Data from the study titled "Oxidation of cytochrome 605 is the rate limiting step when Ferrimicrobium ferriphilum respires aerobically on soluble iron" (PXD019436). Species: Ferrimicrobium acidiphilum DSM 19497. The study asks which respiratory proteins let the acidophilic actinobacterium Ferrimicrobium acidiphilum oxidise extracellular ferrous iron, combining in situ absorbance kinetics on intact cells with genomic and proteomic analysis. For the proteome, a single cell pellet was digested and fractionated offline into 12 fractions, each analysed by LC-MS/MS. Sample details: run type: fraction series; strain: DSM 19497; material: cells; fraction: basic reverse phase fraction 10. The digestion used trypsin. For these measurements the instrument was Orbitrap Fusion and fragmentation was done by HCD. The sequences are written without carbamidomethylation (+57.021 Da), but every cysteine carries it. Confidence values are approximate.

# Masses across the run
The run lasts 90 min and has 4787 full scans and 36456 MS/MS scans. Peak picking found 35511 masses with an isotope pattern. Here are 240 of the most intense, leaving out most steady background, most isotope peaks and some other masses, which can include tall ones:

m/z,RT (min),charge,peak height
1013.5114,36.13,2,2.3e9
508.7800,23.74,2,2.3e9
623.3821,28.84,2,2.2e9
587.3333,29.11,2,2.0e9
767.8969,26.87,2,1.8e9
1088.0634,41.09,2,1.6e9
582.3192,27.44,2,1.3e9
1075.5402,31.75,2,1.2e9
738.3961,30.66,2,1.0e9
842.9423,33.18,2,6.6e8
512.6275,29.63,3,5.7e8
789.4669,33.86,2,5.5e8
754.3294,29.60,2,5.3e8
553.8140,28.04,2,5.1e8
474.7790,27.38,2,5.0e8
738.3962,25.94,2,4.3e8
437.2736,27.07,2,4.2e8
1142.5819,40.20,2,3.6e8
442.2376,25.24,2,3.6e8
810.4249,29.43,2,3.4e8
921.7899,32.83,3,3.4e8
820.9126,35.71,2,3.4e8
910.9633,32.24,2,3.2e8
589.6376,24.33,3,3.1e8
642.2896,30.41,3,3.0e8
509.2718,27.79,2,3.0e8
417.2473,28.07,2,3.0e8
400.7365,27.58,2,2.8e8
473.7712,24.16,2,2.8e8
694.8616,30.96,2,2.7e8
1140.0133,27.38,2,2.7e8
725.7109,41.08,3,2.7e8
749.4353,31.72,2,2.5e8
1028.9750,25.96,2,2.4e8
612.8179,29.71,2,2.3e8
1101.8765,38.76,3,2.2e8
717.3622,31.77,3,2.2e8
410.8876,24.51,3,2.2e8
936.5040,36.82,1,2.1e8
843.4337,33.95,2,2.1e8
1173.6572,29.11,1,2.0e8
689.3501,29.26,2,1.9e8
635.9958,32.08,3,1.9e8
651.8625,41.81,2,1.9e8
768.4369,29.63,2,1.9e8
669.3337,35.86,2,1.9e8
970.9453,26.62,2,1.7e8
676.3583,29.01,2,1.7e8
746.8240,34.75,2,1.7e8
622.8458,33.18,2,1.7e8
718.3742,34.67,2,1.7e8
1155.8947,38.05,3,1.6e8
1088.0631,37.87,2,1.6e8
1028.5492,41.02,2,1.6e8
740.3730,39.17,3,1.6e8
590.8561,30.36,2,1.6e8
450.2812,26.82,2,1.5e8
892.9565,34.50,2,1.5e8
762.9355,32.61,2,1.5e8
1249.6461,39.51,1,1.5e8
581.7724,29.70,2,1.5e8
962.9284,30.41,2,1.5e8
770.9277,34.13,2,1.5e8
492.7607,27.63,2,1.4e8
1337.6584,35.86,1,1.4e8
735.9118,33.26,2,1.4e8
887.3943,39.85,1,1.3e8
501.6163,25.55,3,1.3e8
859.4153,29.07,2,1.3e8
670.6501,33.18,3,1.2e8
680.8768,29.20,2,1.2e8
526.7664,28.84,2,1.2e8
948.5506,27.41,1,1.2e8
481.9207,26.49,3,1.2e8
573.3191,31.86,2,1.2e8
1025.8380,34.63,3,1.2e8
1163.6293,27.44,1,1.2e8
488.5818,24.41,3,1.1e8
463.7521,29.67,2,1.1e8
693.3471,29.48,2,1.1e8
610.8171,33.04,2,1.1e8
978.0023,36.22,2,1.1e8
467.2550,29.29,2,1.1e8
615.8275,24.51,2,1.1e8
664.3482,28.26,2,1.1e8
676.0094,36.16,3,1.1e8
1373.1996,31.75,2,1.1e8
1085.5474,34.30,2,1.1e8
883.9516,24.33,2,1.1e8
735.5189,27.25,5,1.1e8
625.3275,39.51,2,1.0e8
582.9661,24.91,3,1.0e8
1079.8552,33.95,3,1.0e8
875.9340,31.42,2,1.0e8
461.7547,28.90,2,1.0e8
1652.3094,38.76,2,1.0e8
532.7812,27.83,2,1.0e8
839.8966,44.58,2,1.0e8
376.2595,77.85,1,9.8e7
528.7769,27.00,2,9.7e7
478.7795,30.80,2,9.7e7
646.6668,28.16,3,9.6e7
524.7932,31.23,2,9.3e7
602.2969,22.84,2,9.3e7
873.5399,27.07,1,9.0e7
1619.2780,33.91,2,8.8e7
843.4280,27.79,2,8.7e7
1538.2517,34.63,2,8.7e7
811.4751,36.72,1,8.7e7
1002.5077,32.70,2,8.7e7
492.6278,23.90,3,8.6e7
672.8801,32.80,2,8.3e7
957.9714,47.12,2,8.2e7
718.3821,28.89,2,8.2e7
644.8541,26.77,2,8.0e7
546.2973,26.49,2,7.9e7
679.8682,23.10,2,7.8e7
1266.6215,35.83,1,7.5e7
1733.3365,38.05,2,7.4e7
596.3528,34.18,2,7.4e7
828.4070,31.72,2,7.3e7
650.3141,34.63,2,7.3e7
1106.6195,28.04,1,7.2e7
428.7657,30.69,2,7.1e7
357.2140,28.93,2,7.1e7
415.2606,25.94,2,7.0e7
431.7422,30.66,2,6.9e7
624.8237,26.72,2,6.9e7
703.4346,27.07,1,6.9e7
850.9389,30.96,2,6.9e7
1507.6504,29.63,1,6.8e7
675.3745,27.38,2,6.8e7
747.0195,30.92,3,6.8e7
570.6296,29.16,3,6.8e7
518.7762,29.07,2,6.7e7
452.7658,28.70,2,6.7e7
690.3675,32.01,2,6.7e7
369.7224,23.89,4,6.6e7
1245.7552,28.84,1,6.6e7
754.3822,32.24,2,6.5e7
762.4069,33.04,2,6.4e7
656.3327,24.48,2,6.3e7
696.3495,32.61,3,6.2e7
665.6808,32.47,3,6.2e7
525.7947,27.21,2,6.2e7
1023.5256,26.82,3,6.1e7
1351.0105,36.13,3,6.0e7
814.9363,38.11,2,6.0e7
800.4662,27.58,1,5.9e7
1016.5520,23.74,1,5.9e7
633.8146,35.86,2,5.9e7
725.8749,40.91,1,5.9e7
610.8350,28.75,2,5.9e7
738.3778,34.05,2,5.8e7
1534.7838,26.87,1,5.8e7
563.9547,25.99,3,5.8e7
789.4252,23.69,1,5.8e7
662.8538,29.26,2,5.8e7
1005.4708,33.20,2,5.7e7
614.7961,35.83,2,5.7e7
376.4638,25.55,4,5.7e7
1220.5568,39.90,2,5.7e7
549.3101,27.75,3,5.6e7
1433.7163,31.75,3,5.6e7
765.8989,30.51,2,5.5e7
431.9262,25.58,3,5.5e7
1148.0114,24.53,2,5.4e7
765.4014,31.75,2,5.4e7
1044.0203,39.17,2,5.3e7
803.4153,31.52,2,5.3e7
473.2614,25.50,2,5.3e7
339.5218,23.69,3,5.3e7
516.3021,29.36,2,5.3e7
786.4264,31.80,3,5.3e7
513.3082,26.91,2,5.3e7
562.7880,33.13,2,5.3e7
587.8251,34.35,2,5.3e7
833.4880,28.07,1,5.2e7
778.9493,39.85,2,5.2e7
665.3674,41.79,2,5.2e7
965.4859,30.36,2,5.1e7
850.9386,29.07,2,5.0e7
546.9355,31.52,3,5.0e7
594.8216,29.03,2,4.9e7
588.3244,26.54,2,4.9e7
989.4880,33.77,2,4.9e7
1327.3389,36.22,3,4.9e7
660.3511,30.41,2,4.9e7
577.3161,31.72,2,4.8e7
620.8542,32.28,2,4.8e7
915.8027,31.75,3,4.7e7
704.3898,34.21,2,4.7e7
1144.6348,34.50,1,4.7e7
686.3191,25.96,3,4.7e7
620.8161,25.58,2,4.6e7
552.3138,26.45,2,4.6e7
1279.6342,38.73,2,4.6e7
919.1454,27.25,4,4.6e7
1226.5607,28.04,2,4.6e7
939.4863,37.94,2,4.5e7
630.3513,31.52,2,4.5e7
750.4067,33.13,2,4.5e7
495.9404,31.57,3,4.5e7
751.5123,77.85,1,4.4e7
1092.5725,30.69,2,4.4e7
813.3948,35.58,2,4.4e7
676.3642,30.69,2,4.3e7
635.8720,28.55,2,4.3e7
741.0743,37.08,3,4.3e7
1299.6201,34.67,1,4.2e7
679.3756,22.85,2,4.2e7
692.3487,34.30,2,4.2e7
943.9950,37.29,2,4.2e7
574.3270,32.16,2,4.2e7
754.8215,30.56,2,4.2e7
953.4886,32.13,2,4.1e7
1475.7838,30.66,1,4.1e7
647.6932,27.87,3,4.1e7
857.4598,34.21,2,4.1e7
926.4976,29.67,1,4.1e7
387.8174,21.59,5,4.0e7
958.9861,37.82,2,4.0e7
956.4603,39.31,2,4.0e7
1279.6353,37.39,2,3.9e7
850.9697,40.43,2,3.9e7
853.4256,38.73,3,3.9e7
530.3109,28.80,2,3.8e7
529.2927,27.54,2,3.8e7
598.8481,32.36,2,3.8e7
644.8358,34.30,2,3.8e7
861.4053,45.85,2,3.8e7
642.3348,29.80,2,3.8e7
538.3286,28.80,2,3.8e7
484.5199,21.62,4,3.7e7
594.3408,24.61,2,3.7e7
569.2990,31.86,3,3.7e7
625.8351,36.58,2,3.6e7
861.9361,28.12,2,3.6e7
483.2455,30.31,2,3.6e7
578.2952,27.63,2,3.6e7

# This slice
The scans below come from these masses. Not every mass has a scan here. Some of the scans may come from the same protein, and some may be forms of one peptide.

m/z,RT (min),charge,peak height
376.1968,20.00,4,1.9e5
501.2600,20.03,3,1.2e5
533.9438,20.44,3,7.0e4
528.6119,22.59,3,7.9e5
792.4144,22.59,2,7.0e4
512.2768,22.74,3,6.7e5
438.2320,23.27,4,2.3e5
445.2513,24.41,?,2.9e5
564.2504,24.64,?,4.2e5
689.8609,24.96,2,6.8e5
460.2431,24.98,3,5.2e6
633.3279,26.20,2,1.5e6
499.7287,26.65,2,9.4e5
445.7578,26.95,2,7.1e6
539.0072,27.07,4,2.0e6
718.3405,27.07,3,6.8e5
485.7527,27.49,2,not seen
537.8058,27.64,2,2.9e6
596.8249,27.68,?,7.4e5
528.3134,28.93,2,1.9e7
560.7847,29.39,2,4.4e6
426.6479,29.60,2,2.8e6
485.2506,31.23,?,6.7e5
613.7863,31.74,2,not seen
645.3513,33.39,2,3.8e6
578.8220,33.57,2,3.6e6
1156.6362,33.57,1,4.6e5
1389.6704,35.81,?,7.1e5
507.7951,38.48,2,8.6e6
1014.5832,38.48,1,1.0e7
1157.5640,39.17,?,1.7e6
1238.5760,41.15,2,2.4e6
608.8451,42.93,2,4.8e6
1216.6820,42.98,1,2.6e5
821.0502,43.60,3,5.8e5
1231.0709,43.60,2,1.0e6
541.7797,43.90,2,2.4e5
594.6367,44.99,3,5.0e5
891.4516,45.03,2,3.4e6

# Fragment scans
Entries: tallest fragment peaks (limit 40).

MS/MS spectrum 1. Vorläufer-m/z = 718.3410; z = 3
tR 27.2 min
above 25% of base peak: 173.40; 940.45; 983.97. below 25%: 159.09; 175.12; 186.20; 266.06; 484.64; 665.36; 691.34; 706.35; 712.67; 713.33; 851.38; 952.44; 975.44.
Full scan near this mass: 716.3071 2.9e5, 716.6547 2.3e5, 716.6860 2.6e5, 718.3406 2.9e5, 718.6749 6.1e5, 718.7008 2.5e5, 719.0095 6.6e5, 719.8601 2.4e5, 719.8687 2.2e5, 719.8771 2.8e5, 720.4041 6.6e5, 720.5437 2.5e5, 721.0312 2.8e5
Explained peaks:
175.12: y1 +R
851.38: y7
952.44: y8 +T
940.45: y16^2
983.97: y17^2 +S
712.67: precursor-17^3
159.09: imm(W)
ID: WSSNQELDKLTSAM(ox)YHAR
Confidence: 0.90
From: Heavy metal-binding domain-containing protein (FEAC_28580, A0A0D8FQK1)

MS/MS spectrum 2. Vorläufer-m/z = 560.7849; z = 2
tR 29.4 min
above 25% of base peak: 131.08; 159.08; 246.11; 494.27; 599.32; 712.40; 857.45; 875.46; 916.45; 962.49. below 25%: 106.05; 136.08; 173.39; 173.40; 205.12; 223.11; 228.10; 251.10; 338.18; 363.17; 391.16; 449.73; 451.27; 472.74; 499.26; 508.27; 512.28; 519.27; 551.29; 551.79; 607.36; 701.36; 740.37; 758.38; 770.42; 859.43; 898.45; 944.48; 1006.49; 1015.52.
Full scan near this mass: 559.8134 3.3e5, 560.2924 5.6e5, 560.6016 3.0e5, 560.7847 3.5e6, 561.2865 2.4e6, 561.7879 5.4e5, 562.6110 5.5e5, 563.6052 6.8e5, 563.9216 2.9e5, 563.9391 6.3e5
Explained peaks:
106.05: y1 +S
205.12: y2 +V
512.28: y5 +HLG
599.32: y6 +S
712.40: y7 +L
875.46: y8 +Y
962.49: y9 +S
159.08: b2 +SA
246.11: b3 +S
859.43: b8
916.45: b9 +G
1015.52: b10 +V
494.27: y5-18
857.45: y8-18
944.48: y9-18
472.74: y9-18^2
228.10: b3-18
391.16: b4-18
449.73: b9-18^2
499.26: b10-18^2
131.08: a2
551.79: precursor-18^2
223.11: SY-28 internal
251.10: SY internal
338.18: LSH internal
451.27: LSHL internal
136.08: imm(Y)
ID: SASYLSHLGVS
Confidence: 0.99
From: Competence protein A (FEAC_24820, A0A0D8FS67)

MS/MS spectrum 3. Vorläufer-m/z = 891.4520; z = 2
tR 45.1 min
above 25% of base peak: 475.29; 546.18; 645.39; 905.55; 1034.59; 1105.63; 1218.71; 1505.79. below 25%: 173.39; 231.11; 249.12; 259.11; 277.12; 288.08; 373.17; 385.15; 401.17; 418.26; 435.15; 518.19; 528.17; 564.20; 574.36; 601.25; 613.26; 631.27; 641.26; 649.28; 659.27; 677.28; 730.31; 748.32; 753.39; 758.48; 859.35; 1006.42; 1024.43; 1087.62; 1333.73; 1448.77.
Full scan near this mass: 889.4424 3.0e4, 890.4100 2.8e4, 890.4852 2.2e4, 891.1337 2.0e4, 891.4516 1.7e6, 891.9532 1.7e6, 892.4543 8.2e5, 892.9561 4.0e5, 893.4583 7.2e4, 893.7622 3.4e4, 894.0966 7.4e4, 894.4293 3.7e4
Explained peaks:
418.26: y4
475.29: y5 +G
574.36: y6 +V
645.39: y7 +A
758.48: y8 +I
905.55: y9 +F
1034.59: y10 +E
1105.63: y11 +A
1218.71: y12 +I
1333.73: y13 +D
1448.77: y14 +N(deam)
1505.79: y15 +G
753.39: y15^2
277.12: b2 +EF
564.20: b5 +GN(deam)D
677.28: b6 +I
748.32: b7 +A
1024.43: b9 +EF
1087.62: y11-18
259.11: b2-18
546.18: b5-18
659.27: b6-18
730.31: b7-18
859.35: b8-18
1006.42: b9-18
249.12: a2
649.28: a6
288.08: GN(deam)D internal
401.17: GN(deam)DI internal
435.15: FGN(deam)D internal
ID: EFGN(deam)DIAEFIAVGTAVK
Confidence: 0.99
From: Heavy metal-binding domain-containing protein (FEAC_28580, A0A0D8FQK1)

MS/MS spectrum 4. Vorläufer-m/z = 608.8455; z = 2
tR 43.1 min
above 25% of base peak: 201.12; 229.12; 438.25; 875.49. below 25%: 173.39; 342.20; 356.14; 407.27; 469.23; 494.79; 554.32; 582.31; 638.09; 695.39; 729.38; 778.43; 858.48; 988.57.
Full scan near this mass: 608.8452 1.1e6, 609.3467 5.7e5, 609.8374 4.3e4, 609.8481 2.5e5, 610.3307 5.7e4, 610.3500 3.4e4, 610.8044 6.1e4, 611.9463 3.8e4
Explained peaks:
407.27: y3 +IFK
778.43: y6 +EEL
875.49: y7 +P
438.25: y7^2
988.57: y8 +L
494.79: y8^2
229.12: b2 +DL
342.20: b3 +L
201.12: a2
356.14: PEE internal
469.23: LPEE internal
582.31: PEELI internal
729.38: PEELIF internal
ID: DLLPEELIFK
Confidence: 0.90
From: Glutamate decarboxylase (gadB, A0A0D8FW59)

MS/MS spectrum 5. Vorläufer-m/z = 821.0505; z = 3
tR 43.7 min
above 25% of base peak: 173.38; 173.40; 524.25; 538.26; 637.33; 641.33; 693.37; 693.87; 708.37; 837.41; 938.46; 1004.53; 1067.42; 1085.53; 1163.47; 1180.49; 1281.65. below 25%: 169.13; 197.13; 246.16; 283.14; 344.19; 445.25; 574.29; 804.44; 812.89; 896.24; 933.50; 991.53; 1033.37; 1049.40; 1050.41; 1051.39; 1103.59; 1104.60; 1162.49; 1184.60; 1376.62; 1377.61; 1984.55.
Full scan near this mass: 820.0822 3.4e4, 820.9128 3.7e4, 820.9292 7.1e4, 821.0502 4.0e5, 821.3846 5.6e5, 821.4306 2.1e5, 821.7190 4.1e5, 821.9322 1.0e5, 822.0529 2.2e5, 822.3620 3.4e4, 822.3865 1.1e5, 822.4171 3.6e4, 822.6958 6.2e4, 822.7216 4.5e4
Explained peaks:
246.16: y2 +AR
524.25: y4 +YD
637.33: y5 +L
708.37: y6 +A
837.41: y7 +E
938.46: y8 +T
1085.53: y9 +F
1184.60: y10 +V
1281.65: y11 +P
641.33: y11^2
1180.49: b11
1376.62: b13 +PV
1049.40: b10-18
1162.49: b11-18
1163.47: b11-17
169.13: PV-28 internal
197.13: PV internal
344.19: PVF internal
574.29: PVFTE internal
ID: SMGNFGQ(deam)NTEIPVFTEALYDAR
Confidence: 0.30
Lower-ranked matches: SMGNFGQN(deam)TEIPVFTEALYDAR [0.30]; SMGN(deam)FGQNTEIPVFTEALYDAR [0.25]; another sequence or form [0.15]
From: Heavy metal-binding domain-containing protein (FEAC_28580, A0A0D8FQK1)

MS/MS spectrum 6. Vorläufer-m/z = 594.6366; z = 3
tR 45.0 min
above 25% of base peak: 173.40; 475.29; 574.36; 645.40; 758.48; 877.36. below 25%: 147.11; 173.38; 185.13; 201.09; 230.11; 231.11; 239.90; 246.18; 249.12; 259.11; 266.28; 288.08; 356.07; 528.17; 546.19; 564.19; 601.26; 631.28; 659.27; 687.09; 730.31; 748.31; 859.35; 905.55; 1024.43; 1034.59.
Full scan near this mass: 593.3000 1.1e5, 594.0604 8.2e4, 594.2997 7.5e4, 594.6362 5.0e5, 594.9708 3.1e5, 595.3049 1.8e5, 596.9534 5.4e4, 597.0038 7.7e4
The same neutral mass as scan 3, in a different charge state and at about the same time. The peaks in common include scan 3's b7, b9, y5, y6, y7, y8, y9 and y10.
Explained peaks:
147.11: y1 +K
246.18: y2 +V
475.29: y5 +GTA
574.36: y6 +V
645.40: y7 +A
758.48: y8 +I
905.55: y9 +F
1034.59: y10 +E
564.19: b5
748.31: b7 +IA
877.36: b8 +E
1024.43: b9 +F
259.11: b2-18
546.19: b5-18
659.27: b6-18
730.31: b7-18
859.35: b8-18
249.12: a2
185.13: IA internal
201.09: AE internal
288.08: GN(deam)D internal
ID: EFGN(deam)DIAEFIAVGTAVK
Confidence: 0.95
From: Heavy metal-binding domain-containing protein (FEAC_28580, A0A0D8FQK1)

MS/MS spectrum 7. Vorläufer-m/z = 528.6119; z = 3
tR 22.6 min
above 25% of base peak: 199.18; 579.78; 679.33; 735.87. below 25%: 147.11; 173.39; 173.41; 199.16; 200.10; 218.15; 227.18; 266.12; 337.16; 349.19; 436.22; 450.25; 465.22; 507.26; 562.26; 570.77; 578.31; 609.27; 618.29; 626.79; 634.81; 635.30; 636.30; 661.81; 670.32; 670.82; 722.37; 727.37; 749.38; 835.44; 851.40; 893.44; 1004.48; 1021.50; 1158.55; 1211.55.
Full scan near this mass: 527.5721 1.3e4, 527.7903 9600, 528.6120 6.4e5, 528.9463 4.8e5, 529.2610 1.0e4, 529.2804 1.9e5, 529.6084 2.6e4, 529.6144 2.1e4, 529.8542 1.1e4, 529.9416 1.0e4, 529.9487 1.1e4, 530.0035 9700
Explained peaks:
147.11: y1 +K
218.15: y2 +A
349.19: y3 +M
436.22: y4 +S
507.26: y5 +A
636.30: y6 +E
749.38: y7 +L
893.44: y9 +GS
1021.50: y10 +Q
1158.55: y11 +H
579.78: y11^2
679.33: y13^2 +AQ
735.87: y14^2 +L
227.18: b2 +LL
835.44: b8
618.29: y6-18
1004.48: y10-17
570.77: y11-18^2
634.81: y12-18^2
635.30: y12-17^2
670.32: y13-18^2
670.82: y13-17^2
727.37: y14-17^2
199.18: a2
200.10: AQ internal
266.12: QH internal
337.16: AQH internal
450.25: LAQH internal
465.22: AQHQ internal
ID: LLAQHQGSLEASMAK
Confidence: 0.99
From: Acyl-CoA dehydrogenase (mmgC2, A0A0D8FX33)

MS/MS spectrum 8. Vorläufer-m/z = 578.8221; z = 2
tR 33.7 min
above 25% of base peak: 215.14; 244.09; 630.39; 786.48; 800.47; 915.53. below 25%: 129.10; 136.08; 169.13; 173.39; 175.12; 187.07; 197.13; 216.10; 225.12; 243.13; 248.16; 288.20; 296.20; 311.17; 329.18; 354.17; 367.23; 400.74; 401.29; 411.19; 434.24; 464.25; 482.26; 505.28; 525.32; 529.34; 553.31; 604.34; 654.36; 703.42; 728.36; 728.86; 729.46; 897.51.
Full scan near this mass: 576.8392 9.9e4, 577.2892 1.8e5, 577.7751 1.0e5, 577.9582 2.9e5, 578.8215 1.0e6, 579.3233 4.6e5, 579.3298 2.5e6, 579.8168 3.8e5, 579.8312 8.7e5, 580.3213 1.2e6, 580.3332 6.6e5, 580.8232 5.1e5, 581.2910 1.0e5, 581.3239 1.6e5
Explained peaks:
248.16: y2 +TK
434.24: y3 +W
505.28: y4 +A
604.34: y5 +V
703.42: y6 +V
800.47: y7 +P
400.74: y7^2
244.09: b3 +GDA
129.10: y1-18
216.10: a3
296.20: PVV internal
367.23: PVVA internal
553.31: PVVAW internal
654.36: PVVAWT internal
ID: GDALPVVAWTK
Confidence: 0.99
From: Glutamate decarboxylase (gadB, A0A0D8FW59)

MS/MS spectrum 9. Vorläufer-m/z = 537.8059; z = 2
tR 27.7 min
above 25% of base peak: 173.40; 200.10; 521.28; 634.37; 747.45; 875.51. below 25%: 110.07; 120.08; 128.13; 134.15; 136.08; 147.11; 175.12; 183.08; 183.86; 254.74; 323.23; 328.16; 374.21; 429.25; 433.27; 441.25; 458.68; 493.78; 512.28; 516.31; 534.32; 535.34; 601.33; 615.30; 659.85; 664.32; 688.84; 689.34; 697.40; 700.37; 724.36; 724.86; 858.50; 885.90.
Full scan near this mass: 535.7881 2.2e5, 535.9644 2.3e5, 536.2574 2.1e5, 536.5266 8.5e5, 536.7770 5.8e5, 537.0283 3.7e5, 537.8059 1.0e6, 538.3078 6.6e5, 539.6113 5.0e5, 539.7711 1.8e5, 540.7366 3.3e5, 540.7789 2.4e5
Explained peaks:
175.12: y1 +R
374.21: y3 +QA
521.28: y4 +F
634.37: y5 +L
747.45: y6 +L
875.51: y7 +Q
200.10: b2 +AQ
328.16: b3 +Q
441.25: b4 +L
493.78: y8-17^2
183.08: b2-17
120.08: imm(F)
ID: AQQLLFQAR
Confidence: 0.99
From: Uncharacterized protein (FEAC_09110, A0A0D8FW20)

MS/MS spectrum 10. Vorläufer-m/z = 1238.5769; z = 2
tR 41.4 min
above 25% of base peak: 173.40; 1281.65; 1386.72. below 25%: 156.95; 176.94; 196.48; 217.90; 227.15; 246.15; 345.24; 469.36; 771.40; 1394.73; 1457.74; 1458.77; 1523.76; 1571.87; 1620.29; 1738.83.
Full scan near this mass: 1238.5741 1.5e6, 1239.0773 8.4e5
Explained peaks:
246.15: y2 +AR
1281.65: y11
1394.73: y12 +I
1523.76: y13 +E
1738.83: y15 +NT
ID: SM(ox)GNFGQNTEIPVFTEALYDAR
Confidence: 0.60
Lower-ranked matches: another sequence or form [0.40]
From: Heavy metal-binding domain-containing protein (FEAC_28580, A0A0D8FQK1), if the peptide is right

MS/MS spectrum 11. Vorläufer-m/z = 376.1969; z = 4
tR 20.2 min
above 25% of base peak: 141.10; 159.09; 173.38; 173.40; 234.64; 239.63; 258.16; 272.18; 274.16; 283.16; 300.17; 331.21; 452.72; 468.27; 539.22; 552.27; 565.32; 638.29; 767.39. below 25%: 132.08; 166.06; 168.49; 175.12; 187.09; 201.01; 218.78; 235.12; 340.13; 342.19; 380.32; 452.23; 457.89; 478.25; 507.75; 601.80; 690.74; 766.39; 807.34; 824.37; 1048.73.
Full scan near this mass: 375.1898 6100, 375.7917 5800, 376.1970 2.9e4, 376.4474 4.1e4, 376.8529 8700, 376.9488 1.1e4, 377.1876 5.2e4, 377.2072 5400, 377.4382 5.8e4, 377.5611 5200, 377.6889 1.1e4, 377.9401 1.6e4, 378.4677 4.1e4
Explained peaks:
175.12: y1 +R
331.21: y3 +GV
468.27: y4 +H
234.64: y4^2
565.32: y5 +P
283.16: y5^2
766.39: y7 +SN
452.23: y8^2 +H
552.27: y10^2 +AQ(deam)
601.80: y11^2 +V
300.17: b2 +LW
507.75: y9-18^2
272.18: a2
235.12: PH internal
159.09: imm(W)
ID: LWVAQ(deam)HSNPHGVR
Confidence: 0.90
From: NAD-dependent malic enzyme (FEAC_08740, A0A0D8FVY8)

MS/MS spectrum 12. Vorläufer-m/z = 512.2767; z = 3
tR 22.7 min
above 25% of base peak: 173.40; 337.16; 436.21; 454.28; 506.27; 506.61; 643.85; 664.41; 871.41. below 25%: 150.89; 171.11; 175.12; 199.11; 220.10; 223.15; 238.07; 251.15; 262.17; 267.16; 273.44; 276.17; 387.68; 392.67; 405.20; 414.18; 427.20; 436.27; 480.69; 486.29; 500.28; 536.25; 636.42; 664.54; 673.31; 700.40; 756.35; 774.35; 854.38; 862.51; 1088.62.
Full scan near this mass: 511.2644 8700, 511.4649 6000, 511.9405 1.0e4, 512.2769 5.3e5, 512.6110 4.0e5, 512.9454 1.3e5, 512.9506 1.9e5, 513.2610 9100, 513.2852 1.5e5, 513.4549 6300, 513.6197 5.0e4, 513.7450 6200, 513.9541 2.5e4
Explained peaks:
175.12: y1 +R
405.20: y3 +TE
536.25: y4 +M
673.31: y5 +H
337.16: y5^2
774.35: y6 +T
387.68: y6^2
871.41: y7 +P
436.21: y7^2
454.28: b4
276.17: b5^2 +P
664.41: b6 +L
862.51: b8 +PT
500.28: b9^2 +H
756.35: y6-18
854.38: y7-17
427.20: y7-18^2
436.27: b4-18
267.16: b5-18^2
636.42: a6
506.27: precursor-18^3
506.61: precursor-17^3
171.11: PT-28 internal
199.11: PT internal
ID: RIPSPLPTHMTER
Confidence: 0.99
From: Serine/threonine phosphatase stp (stp2, A0A0D8FTE3)

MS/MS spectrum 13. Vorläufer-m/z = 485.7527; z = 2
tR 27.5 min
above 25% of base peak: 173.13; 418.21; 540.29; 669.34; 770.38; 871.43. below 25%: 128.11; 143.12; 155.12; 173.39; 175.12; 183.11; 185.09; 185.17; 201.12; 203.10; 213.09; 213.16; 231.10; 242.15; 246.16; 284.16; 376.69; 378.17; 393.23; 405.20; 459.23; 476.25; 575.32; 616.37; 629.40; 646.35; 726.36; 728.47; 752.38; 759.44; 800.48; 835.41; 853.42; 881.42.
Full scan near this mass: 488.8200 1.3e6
Explained peaks:
175.12: y1 +R
246.16: y2 +A
393.23: y3 +F
540.29: y4 +F
669.34: y5 +E
770.38: y6 +T
871.43: y7 +T
201.12: b2 +VT
752.38: y6-18
376.69: y6-18^2
853.42: y7-18
183.11: b2-18
284.16: b3-18
173.13: a2
185.09: TT-18 internal
203.10: TT internal
213.09: TE-18 internal
231.10: TE internal
378.17: TEF internal
ID: VTTEFFAR
Confidence: 0.99
From: Methylenetetrahydrofolate reductase (metF, A0A0D8FTE4)
Probable co-eluting peptide: LVLAVTEAR/2 at m/z 486.30, with b2 213.16, y4 476.25, y5 575.32, y6 646.35, y7 759.44

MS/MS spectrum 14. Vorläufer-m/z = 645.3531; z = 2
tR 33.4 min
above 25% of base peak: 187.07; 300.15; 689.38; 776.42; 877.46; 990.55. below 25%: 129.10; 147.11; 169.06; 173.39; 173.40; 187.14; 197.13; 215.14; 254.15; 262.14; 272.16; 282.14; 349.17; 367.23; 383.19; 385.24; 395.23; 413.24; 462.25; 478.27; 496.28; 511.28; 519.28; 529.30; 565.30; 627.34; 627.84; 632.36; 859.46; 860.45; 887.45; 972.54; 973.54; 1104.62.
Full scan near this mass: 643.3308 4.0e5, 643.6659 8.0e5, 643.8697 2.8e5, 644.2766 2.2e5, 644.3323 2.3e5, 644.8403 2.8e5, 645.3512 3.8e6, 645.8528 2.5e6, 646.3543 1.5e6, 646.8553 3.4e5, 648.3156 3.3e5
Explained peaks:
147.11: y1 +K
262.14: y2 +D
349.17: y3 +S
462.25: y4 +L
519.28: y5 +G
632.36: y6 +L
689.38: y7 +G
776.42: y8 +S
877.46: y9 +T
990.55: y10 +L
187.07: b2 +EG
300.15: b3 +L
413.24: b4 +L
129.10: y1-18
859.46: y9-18
972.54: y10-18
169.06: b2-18
282.14: b3-18
395.23: b4-18
496.28: b5-18
272.16: a3
385.24: a4
187.14: LT-28 internal
197.13: LT-18 internal
215.14: LT internal
ID: EGLLTSGLGLSDK
Confidence: 0.99
From: Uncharacterized protein (FEAC_09110, A0A0D8FW20)

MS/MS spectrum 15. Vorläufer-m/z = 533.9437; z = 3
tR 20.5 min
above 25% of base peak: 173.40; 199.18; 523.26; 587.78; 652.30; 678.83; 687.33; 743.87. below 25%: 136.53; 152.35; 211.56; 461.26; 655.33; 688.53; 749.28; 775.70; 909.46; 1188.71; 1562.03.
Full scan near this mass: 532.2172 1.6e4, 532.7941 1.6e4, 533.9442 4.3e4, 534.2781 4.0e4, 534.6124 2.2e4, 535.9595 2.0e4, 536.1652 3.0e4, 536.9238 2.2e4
Against scan 7, the neutral mass is about 16.00 Da heavier. Moved by the same mass, divided by the ion's charge: that scan's y5 to 523.26, y6 to 652.30, y11^2 to 587.78, y13^2 to 687.33, y14^2 to 743.87.
Explained peaks:
523.26: y5
652.30: y6 +E
587.78: y11^2
687.33: y13^2 +AQ
743.87: y14^2 +L
678.83: y13-17^2
199.18: a2
ID: LLAQHQGSLEASM(ox)AK
Confidence: 0.90
From: Acyl-CoA dehydrogenase (mmgC2, A0A0D8FX33)

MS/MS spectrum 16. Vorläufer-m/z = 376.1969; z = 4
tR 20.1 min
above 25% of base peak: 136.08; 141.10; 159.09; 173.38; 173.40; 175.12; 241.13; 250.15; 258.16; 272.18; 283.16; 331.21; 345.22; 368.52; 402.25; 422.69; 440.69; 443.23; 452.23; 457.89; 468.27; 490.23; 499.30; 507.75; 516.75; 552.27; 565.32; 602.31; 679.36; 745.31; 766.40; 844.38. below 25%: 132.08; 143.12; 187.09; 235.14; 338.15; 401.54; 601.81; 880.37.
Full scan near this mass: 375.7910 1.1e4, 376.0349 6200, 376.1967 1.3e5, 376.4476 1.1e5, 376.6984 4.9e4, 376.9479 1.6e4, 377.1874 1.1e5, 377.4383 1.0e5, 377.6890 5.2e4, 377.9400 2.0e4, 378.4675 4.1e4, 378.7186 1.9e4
Same precursor as scan 11 and at about the same time. The peaks in common include scan 11's y3, y4, y5, y5^2, y7, y8^2, y10^2 and y11^2.
Explained peaks:
175.12: y1 +R
331.21: y3 +GV
468.27: y4 +H
565.32: y5 +P
283.16: y5^2
679.36: y6 +N
766.40: y7 +S
452.23: y8^2 +H
516.75: y9^2 +Q(deam)
552.27: y10^2 +A
368.52: y10^3
601.81: y11^2 +V
401.54: y11^3
443.23: b12^3
507.75: y9-18^2
272.18: a2
338.15: AQ(deam)H internal
159.09: imm(W)
602.31: y11^2 13C
ID: LWVAQ(deam)HSNPHGVR
Confidence: 0.98
From: NAD-dependent malic enzyme (FEAC_08740, A0A0D8FVY8)

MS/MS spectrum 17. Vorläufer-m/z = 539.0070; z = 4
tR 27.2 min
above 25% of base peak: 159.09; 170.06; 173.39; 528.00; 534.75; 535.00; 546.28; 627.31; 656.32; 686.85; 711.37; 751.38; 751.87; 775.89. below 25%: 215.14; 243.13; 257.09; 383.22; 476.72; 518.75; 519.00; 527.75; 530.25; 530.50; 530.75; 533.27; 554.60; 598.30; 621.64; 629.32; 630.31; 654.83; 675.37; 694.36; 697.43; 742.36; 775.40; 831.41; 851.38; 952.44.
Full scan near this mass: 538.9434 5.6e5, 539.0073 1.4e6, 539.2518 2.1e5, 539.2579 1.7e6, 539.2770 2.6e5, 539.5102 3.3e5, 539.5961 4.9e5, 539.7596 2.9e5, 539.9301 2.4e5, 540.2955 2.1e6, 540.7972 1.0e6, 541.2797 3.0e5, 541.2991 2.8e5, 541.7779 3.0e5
Explained peaks:
383.22: y3 +HAR
546.28: y4 +Y
851.38: y7 +SAM(ox)
952.44: y8 +T
476.72: y8^2
533.27: y9^2 +L
654.83: y11^2 +DK
711.37: y12^2 +L
775.89: y13^2 +E
598.30: y15^3 +NQ
627.31: y16^3 +S
656.32: y17^3 +S
629.32: y5-64
831.41: y14-17^2
534.75: precursor-17^4
159.09: imm(W)
535.00: precursor-17^4 13C
ID: WSSNQELDKLTSAM(ox)YHAR
Confidence: 0.99
From: Heavy metal-binding domain-containing protein (FEAC_28580, A0A0D8FQK1)

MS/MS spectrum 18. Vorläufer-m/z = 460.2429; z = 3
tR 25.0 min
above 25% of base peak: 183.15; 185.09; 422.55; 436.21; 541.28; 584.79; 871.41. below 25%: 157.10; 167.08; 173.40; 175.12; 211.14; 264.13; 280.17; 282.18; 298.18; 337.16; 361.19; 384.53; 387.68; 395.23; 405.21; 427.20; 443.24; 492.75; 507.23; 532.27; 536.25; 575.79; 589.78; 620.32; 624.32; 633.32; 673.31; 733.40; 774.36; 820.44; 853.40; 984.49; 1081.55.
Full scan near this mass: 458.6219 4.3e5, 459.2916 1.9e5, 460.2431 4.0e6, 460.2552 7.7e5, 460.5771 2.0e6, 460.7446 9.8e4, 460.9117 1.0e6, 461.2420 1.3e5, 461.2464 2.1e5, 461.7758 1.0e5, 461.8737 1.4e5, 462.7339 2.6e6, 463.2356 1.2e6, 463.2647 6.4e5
Compared with scan 12, this peptide measures about 156.10 Da lighter. Recurring here: that scan's y3, y4, y5, y5^2, y6, y6^2, y7 and y7^2. Shifted by that mass: that scan's b4 to 298.18 (b3 here).
Explained peaks:
175.12: y1 +R
405.21: y3 +TE
536.25: y4 +M
673.31: y5 +H
337.16: y5^2
774.36: y6 +T
387.68: y6^2
871.41: y7 +P
436.21: y7^2
984.49: y8 +L
492.75: y8^2
1081.55: y9 +P
541.28: y9^2
361.19: y9^3
584.79: y10^2 +S
633.32: y11^2 +P
422.55: y11^3
211.14: b2 +IP
298.18: b3 +S
395.23: b4 +P
853.40: y7-18
427.20: y7-18^2
532.27: y9-18^2
575.79: y10-18^2
624.32: y11-18^2
280.17: b3-18
183.15: a2
157.10: PS-28 internal
167.08: PS-18 internal
185.09: PS internal
ID: IPSPLPTHMTER
Confidence: 0.99
From: Serine/threonine phosphatase stp (stp2, A0A0D8FTE3)
Probable co-eluting peptide: VSLIGAGM(ox)R/2 at m/z 460.26, with y5 507.23, y6 620.32, y7 733.40, y8 820.44

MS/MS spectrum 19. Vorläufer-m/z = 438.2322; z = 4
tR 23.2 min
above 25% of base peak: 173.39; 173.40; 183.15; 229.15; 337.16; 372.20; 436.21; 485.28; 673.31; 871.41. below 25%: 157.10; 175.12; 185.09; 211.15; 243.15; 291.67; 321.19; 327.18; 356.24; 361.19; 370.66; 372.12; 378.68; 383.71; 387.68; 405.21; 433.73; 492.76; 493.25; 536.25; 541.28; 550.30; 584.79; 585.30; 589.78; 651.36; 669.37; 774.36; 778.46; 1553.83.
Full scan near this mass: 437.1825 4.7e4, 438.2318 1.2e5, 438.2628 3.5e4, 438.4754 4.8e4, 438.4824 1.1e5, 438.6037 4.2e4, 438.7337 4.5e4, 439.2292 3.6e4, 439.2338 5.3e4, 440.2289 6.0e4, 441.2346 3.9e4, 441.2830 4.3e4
Against scan 12, the neutral mass is about 215.09 Da heavier. Shared peaks include that scan's y3, y4, y5, y5^2, y6, y6^2, y7 and y7^2. Moved by the same mass, divided by the ion's charge: that scan's b4 to 669.37 (b6 here), b5^2 to 383.71 (b7^2 here).
Explained peaks:
175.12: y1 +R
405.21: y3 +TE
536.25: y4 +M
673.31: y5 +H
337.16: y5^2
774.36: y6 +T
387.68: y6^2
871.41: y7 +P
436.21: y7^2
492.76: y8^2 +L
541.28: y9^2 +P
361.19: y9^3
584.79: y10^2 +S
550.30: y14^3
372.20: b3 +TNR
485.28: b4 +I
243.15: b4^2
291.67: b5^2 +P
669.37: b6 +S
383.71: b7^2 +P
378.68: y6-18^2
651.36: b6-18
433.73: precursor-18^4
157.10: PS-28 internal
183.15: IP-28 internal
185.09: PS internal
211.15: IP internal
585.30: y10^2 13C
ID: TNRIPSPLPTHMTER
Confidence: 0.99
From: Serine/threonine phosphatase stp (stp2, A0A0D8FTE3)

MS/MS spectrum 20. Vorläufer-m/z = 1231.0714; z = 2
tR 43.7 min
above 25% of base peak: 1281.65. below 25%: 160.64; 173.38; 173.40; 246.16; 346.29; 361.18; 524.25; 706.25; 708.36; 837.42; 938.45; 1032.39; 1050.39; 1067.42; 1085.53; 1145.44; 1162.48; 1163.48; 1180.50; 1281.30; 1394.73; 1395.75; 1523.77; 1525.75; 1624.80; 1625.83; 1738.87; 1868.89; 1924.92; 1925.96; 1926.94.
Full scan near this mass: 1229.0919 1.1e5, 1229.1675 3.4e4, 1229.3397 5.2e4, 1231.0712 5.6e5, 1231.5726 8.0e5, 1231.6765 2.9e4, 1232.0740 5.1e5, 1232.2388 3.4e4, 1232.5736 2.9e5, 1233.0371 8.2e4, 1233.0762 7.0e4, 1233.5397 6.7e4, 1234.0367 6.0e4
Explained peaks:
246.16: y2 +AR
361.18: y3 +D
524.25: y4 +Y
708.36: y6 +AL
837.42: y7 +E
938.45: y8 +T
1085.53: y9 +F
1281.65: y11 +PV
1394.73: y12 +I
1523.77: y13 +E
1624.80: y14 +T
1738.87: y15 +N
1924.92: y17 +GQ(deam)
1067.42: b10
1180.50: b11 +I
706.25: b7-17
1050.39: b10-17
1162.48: b11-18
1163.48: b11-17
ID: SMGNFGQ(deam)NTEIPVFTEALYDAR
Confidence: 0.85
Lower-ranked matches: SMGN(deam)FGQNTEIPVFTEALYDAR [0.10]
From: Heavy metal-binding domain-containing protein (FEAC_28580, A0A0D8FQK1)

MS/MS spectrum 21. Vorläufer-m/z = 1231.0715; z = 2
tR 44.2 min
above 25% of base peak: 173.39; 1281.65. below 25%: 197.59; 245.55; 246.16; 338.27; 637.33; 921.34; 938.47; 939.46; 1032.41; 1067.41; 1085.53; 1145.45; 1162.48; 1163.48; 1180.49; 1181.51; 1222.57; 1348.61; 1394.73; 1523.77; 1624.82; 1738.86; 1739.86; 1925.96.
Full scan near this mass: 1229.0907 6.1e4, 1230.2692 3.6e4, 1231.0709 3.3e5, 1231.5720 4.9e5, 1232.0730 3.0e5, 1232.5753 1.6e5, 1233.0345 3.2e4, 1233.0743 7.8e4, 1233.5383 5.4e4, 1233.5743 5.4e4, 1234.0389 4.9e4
Explained peaks:
246.16: y2 +AR
637.33: y5 +LYD
1085.53: y9
1281.65: y11 +PV
1394.73: y12 +I
1523.77: y13 +E
1624.82: y14 +T
1738.86: y15 +N
1067.41: b10
1180.49: b11 +I
921.34: b9-17
1162.48: b11-18
1163.48: b11-17
ID: SMGN(deam)FGQNTEIPVFTEALYDAR
Confidence: 0.30
Lower-ranked matches: SMGNFGQ(deam)NTEIPVFTEALYDAR [0.30]; SMGNFGQN(deam)TEIPVFTEALYDAR [0.25]; another sequence or form [0.15]
From: Heavy metal-binding domain-containing protein (FEAC_28580, A0A0D8FQK1)

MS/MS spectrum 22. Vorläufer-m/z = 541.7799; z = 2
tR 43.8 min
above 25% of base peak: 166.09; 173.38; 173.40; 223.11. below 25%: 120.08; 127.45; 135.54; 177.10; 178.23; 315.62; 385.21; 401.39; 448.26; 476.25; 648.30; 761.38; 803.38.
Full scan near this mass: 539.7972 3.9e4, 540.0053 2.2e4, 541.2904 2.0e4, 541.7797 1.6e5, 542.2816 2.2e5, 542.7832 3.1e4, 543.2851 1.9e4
Explained peaks:
166.09: y1 +F
223.11: y2 +G
476.25: b5
648.30: b7 +GD
761.38: b8 +I
120.08: imm(F)
ID: YGGVVGDIVGF
Confidence: 0.99
From: DNA translocase SpoIIIE (spoIIIE, A0A0D8FYH9)

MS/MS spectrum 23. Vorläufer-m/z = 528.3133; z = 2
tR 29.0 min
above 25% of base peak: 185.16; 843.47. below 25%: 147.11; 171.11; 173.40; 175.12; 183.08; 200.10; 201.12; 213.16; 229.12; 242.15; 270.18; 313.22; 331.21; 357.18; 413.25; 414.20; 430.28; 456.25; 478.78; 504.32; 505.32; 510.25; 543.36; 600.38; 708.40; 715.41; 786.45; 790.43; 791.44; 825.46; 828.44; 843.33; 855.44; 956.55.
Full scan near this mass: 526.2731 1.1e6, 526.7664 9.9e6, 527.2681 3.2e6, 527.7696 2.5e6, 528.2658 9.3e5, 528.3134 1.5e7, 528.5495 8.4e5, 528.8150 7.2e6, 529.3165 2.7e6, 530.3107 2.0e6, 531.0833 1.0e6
Explained peaks:
175.12: y1 +R
331.21: y3 +GV
430.28: y4 +V
543.36: y5 +I
600.38: y6 +G
715.41: y7 +D
786.45: y8 +A
843.47: y9 +G
956.55: y10 +L
478.78: y10^2
213.16: b2 +VL
270.18: b3 +G
456.25: b5 +AD
413.25: y4-17
825.46: y9-18
185.16: a2
171.11: LG internal
242.15: LGA internal
357.18: LGAD internal
ID: VLGADGIVGVR
Confidence: 0.99
From: Heavy metal-binding domain-containing protein (FEAC_28580, A0A0D8FQK1)

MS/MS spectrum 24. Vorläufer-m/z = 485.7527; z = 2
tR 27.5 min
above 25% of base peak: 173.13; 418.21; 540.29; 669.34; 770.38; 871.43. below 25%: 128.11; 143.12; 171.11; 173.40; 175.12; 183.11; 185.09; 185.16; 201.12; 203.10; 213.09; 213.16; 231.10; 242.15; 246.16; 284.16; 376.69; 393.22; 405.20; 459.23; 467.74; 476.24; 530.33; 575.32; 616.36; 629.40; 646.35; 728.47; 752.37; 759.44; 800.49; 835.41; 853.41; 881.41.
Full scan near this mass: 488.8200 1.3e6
The same precursor as scan 13 and at about the same time. Recurring here: that scan's b2, y1, y2, y3, y4, y5, y6 and y7.
Explained peaks:
175.12: y1 +R
246.16: y2 +A
393.22: y3 +F
540.29: y4 +F
669.34: y5 +E
770.38: y6 +T
871.43: y7 +T
201.12: b2 +VT
752.37: y6-18
376.69: y6-18^2
853.41: y7-18
183.11: b2-18
284.16: b3-18
173.13: a2
185.09: TT-18 internal
203.10: TT internal
213.09: TE-18 internal
231.10: TE internal
ID: VTTEFFAR
Confidence: 0.99
From: Methylenetetrahydrofolate reductase (metF, A0A0D8FTE4)
Probable co-eluting peptide: LVLAVTEAR/2 at m/z 486.30, with b2 213.16, y4 476.24, y5 575.32, y6 646.35, y7 759.44

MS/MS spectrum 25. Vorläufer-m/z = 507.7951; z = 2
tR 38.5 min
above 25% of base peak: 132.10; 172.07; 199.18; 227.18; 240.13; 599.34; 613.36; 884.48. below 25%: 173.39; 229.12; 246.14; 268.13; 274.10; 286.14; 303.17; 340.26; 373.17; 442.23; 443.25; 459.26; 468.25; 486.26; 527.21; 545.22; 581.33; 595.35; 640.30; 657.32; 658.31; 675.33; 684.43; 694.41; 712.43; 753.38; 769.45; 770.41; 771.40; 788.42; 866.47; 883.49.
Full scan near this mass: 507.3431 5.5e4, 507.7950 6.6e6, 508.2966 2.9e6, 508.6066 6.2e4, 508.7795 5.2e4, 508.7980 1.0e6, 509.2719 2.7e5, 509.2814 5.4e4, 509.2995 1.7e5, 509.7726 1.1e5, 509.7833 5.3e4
Explained peaks:
132.10: y1 +L
246.14: y2 +N
303.17: y3 +G
459.26: y5 +GV
675.33: y7 +SE
788.42: y8 +I
227.18: b2 +LL
340.26: b3 +I
613.36: b6 +SEG
712.43: b7 +V
769.45: b8 +G
883.49: b9 +N
229.12: y2-17
286.14: y3-17
442.23: y5-17
657.32: y7-18
658.31: y7-17
770.41: y8-18
884.48: y9-17
595.35: b6-18
694.41: b7-18
866.47: b9-17
199.18: a2
684.43: a7
172.07: GN internal
274.10: SEG internal
373.17: SEGV internal
443.25: LISE internal
ID: LLISEGVGNL
Confidence: 0.99
From: NAD-dependent malic enzyme (FEAC_08740, A0A0D8FVY8)

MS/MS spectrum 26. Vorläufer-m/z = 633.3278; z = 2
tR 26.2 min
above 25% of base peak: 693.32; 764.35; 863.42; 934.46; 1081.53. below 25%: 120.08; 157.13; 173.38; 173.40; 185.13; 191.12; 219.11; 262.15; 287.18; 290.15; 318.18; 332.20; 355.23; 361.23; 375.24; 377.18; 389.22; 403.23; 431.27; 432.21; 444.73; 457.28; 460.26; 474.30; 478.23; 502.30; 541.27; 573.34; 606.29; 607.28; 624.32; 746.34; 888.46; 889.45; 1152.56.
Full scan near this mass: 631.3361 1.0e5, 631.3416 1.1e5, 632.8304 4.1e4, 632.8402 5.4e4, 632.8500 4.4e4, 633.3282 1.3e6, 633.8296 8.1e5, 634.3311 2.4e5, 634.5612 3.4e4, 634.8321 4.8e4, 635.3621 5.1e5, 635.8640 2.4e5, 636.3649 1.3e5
Explained peaks:
262.15: y2 +SR
478.23: y4 +TD
606.29: y5 +Q
693.32: y6 +S
764.35: y7 +A
863.42: y8 +V
432.21: y8^2
934.46: y9 +A
1081.53: y10 +F
541.27: y10^2
1152.56: y11 +A
185.13: b2 +IA
332.20: b3 +F
403.23: b4 +A
502.30: b5 +V
573.34: b6 +A
746.34: y7-18
157.13: a2
375.24: a4
624.32: precursor-18^2
191.12: AF-28 internal
219.11: AF internal
290.15: AFA internal
318.18: FAV internal
389.22: AFAV internal
120.08: imm(F)
ID: IAFAVASQTDSR
Confidence: 0.99
From: DNA translocase SpoIIIE (spoIIIE, A0A0D8FYH9)

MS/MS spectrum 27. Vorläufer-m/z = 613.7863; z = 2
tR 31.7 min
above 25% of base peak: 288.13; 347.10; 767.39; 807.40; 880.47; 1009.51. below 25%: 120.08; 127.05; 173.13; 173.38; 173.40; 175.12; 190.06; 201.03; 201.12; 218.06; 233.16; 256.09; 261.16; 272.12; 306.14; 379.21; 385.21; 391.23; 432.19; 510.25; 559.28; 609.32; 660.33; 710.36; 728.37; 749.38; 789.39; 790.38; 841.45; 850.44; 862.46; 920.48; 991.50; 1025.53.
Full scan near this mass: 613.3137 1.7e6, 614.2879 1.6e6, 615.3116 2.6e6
Explained peaks:
175.12: y1 +R
379.21: y3 +FG
510.25: y4 +M
609.32: y5 +V
710.36: y6 +T
767.39: y7 +G
880.47: y8 +I
1009.51: y9 +E
218.06: b2 +GC
347.10: b3 +E
749.38: y7-18
862.46: y8-18
991.50: y9-18
190.06: a2
173.13: TV-28 internal
201.12: TV internal
120.08: imm(F)
ID: GCEIGTVMFGR
Confidence: 0.99
From: Tyrosine phenol-lyase (tpl, A0A0D8FQH8)
Probable co-eluting peptide: GVDILLGGNPDR/2 at m/z 613.33, with b3 272.12, b4 385.21, y7 728.37, y8 841.45

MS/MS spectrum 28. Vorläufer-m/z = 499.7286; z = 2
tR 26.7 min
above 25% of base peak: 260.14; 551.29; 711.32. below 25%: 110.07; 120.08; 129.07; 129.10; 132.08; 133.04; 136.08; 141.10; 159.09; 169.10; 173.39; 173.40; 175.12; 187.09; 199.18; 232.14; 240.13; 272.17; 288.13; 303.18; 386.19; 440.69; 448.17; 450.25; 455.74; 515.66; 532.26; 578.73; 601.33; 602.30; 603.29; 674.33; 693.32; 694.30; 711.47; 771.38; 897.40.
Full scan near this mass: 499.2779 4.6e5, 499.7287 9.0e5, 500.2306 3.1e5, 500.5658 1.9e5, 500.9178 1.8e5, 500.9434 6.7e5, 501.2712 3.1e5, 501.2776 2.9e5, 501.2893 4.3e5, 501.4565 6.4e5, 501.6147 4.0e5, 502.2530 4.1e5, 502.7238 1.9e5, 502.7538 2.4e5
Explained peaks:
175.12: y1 +R
232.14: y2 +G
303.18: y3 +A
450.25: y4 +F
551.29: y5 +T
711.32: y6 +C
897.40: y7 +W
288.13: b2 +TW
448.17: b3 +C
693.32: y6-18
694.30: y6-17
440.69: y7-17^2
260.14: a2
129.07: AG internal
120.08: imm(F)
133.04: imm(C(cam))
159.09: imm(W)
ID: TWCTFAGR
Confidence: 0.99
From: Acyl-CoA dehydrogenase (mmgC2, A0A0D8FX33)
Probable co-eluting peptide: LIPAAMEPR/2 at m/z 499.28, with y2 272.17, y4 532.26, y5 603.29, y6 674.33, y7 771.38

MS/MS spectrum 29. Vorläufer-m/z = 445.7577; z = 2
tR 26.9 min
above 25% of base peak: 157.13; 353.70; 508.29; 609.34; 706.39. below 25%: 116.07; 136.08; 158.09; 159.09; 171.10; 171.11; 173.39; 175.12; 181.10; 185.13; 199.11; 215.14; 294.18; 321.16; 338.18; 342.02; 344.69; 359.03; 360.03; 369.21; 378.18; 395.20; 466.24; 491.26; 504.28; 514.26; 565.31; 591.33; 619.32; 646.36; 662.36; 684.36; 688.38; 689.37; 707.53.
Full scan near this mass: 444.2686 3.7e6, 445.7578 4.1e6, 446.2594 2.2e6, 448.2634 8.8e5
Explained peaks:
175.12: y1 +R
338.18: y2 +Y
395.20: y3 +G
508.29: y4 +L
609.34: y5 +T
706.39: y6 +P
353.70: y6^2
185.13: b2 +AI
158.09: y1-17
321.16: y2-17
378.18: y3-17
491.26: y4-17
591.33: y5-18
688.38: y6-18
689.37: y6-17
344.69: y6-18^2
157.13: a2
171.11: LG internal
181.10: PT-18 internal
199.11: PT internal
215.14: TL internal
369.21: PTLG internal
136.08: imm(Y)
ID: AIPTLGYR
Confidence: 0.99
From: Acyl-CoA dehydrogenase (mmgC2, A0A0D8FX33)

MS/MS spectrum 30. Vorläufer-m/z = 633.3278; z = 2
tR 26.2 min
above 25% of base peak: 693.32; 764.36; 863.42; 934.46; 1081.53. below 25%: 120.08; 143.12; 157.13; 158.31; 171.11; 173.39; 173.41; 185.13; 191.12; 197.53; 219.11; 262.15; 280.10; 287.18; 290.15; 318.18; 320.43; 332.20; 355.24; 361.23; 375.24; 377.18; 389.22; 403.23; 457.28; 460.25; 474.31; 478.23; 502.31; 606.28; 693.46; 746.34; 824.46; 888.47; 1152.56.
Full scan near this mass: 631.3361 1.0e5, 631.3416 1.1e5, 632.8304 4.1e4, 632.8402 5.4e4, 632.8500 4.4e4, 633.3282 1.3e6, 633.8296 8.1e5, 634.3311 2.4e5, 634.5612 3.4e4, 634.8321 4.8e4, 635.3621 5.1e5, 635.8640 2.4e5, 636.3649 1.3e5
The same precursor as scan 26 and at about the same time. Recurring here: that scan's y4, y5, y6, y7, y8, y9, y10 and y11.
Explained peaks:
262.15: y2 +SR
377.18: y3 +D
478.23: y4 +T
606.28: y5 +Q
693.32: y6 +S
764.36: y7 +A
863.42: y8 +V
934.46: y9 +A
1081.53: y10 +F
1152.56: y11 +A
185.13: b2 +IA
332.20: b3 +F
403.23: b4 +A
502.31: b5 +V
746.34: y7-18
157.13: a2
375.24: a4
474.31: a5
143.12: AV-28 internal
171.11: AV internal
191.12: AF-28 internal
219.11: AF internal
290.15: AFA internal
318.18: FAV internal
389.22: AFAV internal
120.08: imm(F)
ID: IAFAVASQTDSR
Confidence: 0.99
From: DNA translocase SpoIIIE (spoIIIE, A0A0D8FYH9)

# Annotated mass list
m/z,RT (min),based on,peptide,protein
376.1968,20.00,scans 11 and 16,LWVAQ(deam)HSNPHGVR,NAD-dependent malic enzyme (A0A0D8FVY8)
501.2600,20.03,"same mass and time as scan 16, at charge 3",LWVAQ(deam)HSNPHGVR,NAD-dependent malic enzyme (A0A0D8FVY8)
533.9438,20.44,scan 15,LLAQHQGSLEASM(ox)AK,mmgC2
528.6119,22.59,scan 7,LLAQHQGSLEASMAK,mmgC2
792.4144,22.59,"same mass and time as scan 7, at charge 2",LLAQHQGSLEASMAK,mmgC2
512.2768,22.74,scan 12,RIPSPLPTHMTER,stp2
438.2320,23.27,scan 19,TNRIPSPLPTHMTER,stp2
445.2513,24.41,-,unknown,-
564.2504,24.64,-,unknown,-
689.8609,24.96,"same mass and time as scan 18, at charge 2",IPSPLPTHMTER,stp2
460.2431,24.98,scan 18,IPSPLPTHMTER,stp2
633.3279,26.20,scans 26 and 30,IAFAVASQTDSR,spoIIIE
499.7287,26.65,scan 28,TWCTFAGR,mmgC2
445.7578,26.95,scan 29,AIPTLGYR,mmgC2
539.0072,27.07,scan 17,WSSNQELDKLTSAM(ox)YHAR,Heavy metal-binding domain-containing protein (A0A0D8FQK1)
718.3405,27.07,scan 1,WSSNQELDKLTSAM(ox)YHAR,Heavy metal-binding domain-containing protein (A0A0D8FQK1)
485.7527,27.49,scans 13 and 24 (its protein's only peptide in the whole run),VTTEFFAR,metF (rests on one peptide)
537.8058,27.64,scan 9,AQQLLFQAR,Uncharacterized protein (A0A0D8FW20)
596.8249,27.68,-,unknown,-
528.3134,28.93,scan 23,VLGADGIVGVR,Heavy metal-binding domain-containing protein (A0A0D8FQK1)
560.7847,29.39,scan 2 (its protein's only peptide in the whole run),SASYLSHLGVS,Competence protein A (A0A0D8FS67) (rests on one peptide)
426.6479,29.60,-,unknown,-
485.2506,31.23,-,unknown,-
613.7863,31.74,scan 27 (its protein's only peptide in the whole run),GCEIGTVMFGR,tpl (rests on one peptide)
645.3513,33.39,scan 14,EGLLTSGLGLSDK,Uncharacterized protein (A0A0D8FW20)
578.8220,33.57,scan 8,GDALPVVAWTK,gadB
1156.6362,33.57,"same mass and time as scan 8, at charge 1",GDALPVVAWTK,gadB
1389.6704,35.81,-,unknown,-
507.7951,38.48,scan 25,LLISEGVGNL,NAD-dependent malic enzyme (A0A0D8FVY8)
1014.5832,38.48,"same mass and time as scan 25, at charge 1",LLISEGVGNL,NAD-dependent malic enzyme (A0A0D8FVY8)
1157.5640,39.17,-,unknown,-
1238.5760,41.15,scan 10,SM(ox)GNFGQNTEIPVFTEALYDAR (uncertain),"Heavy metal-binding domain-containing protein (A0A0D8FQK1), if the peptide is right"
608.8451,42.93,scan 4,DLLPEELIFK,gadB
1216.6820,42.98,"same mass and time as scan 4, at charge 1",DLLPEELIFK,gadB
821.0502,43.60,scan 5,SMGNFGQ(deam)NTEIPVFTEALYDAR (site uncertain),Heavy metal-binding domain-containing protein (A0A0D8FQK1)
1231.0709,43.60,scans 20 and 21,SMGNFGQ(deam)NTEIPVFTEALYDAR (site uncertain),Heavy metal-binding domain-containing protein (A0A0D8FQK1)
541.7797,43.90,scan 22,YGGVVGDIVGF,spoIIIE
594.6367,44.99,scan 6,EFGN(deam)DIAEFIAVGTAVK,Heavy metal-binding domain-containing protein (A0A0D8FQK1)
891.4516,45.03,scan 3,EFGN(deam)DIAEFIAVGTAVK,Heavy metal-binding domain-containing protein (A0A0D8FQK1)

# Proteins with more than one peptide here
- Scans 1, 3, 5, 6, 17, 20, 21 and 23: 4 peptides of Heavy metal-binding domain-containing protein (FEAC_28580, A0A0D8FQK1). These scans cover residues 71-88, 101-111, 118-134 and 188-209 of its 275 residues. Scan 10 may belong here too.
- Scans 4 and 8: 2 peptides of Glutamate decarboxylase (gadB, A0A0D8FW59). These scans cover residues 296-305 and 372-382 of its 466 residues.
- Scans 7, 15, 28 and 29: 3 peptides of Acyl-CoA dehydrogenase (mmgC2, A0A0D8FX33). These scans cover residues 278-285, 334-341 and 444-458 of its 519 residues.
- Scans 9 and 14: 2 peptides of Uncharacterized protein (FEAC_09110, A0A0D8FW20). These scans cover residues 219-231 and 265-273 of its 356 residues.
- Scans 11, 16 and 25: 2 peptides of NAD-dependent malic enzyme (FEAC_08740, A0A0D8FVY8). These scans cover residues 278-287 and 308-320 of its 460 residues.
- Scans 12, 18 and 19: 3 peptides of Serine/threonine phosphatase stp (stp2, A0A0D8FTE3). These scans cover residues 263-277 of its 392 residues.
- Scans 22, 26 and 30: 2 peptides of DNA translocase SpoIIIE (spoIIIE, A0A0D8FYH9). These scans cover residues 137-147 and 606-617 of its 762 residues.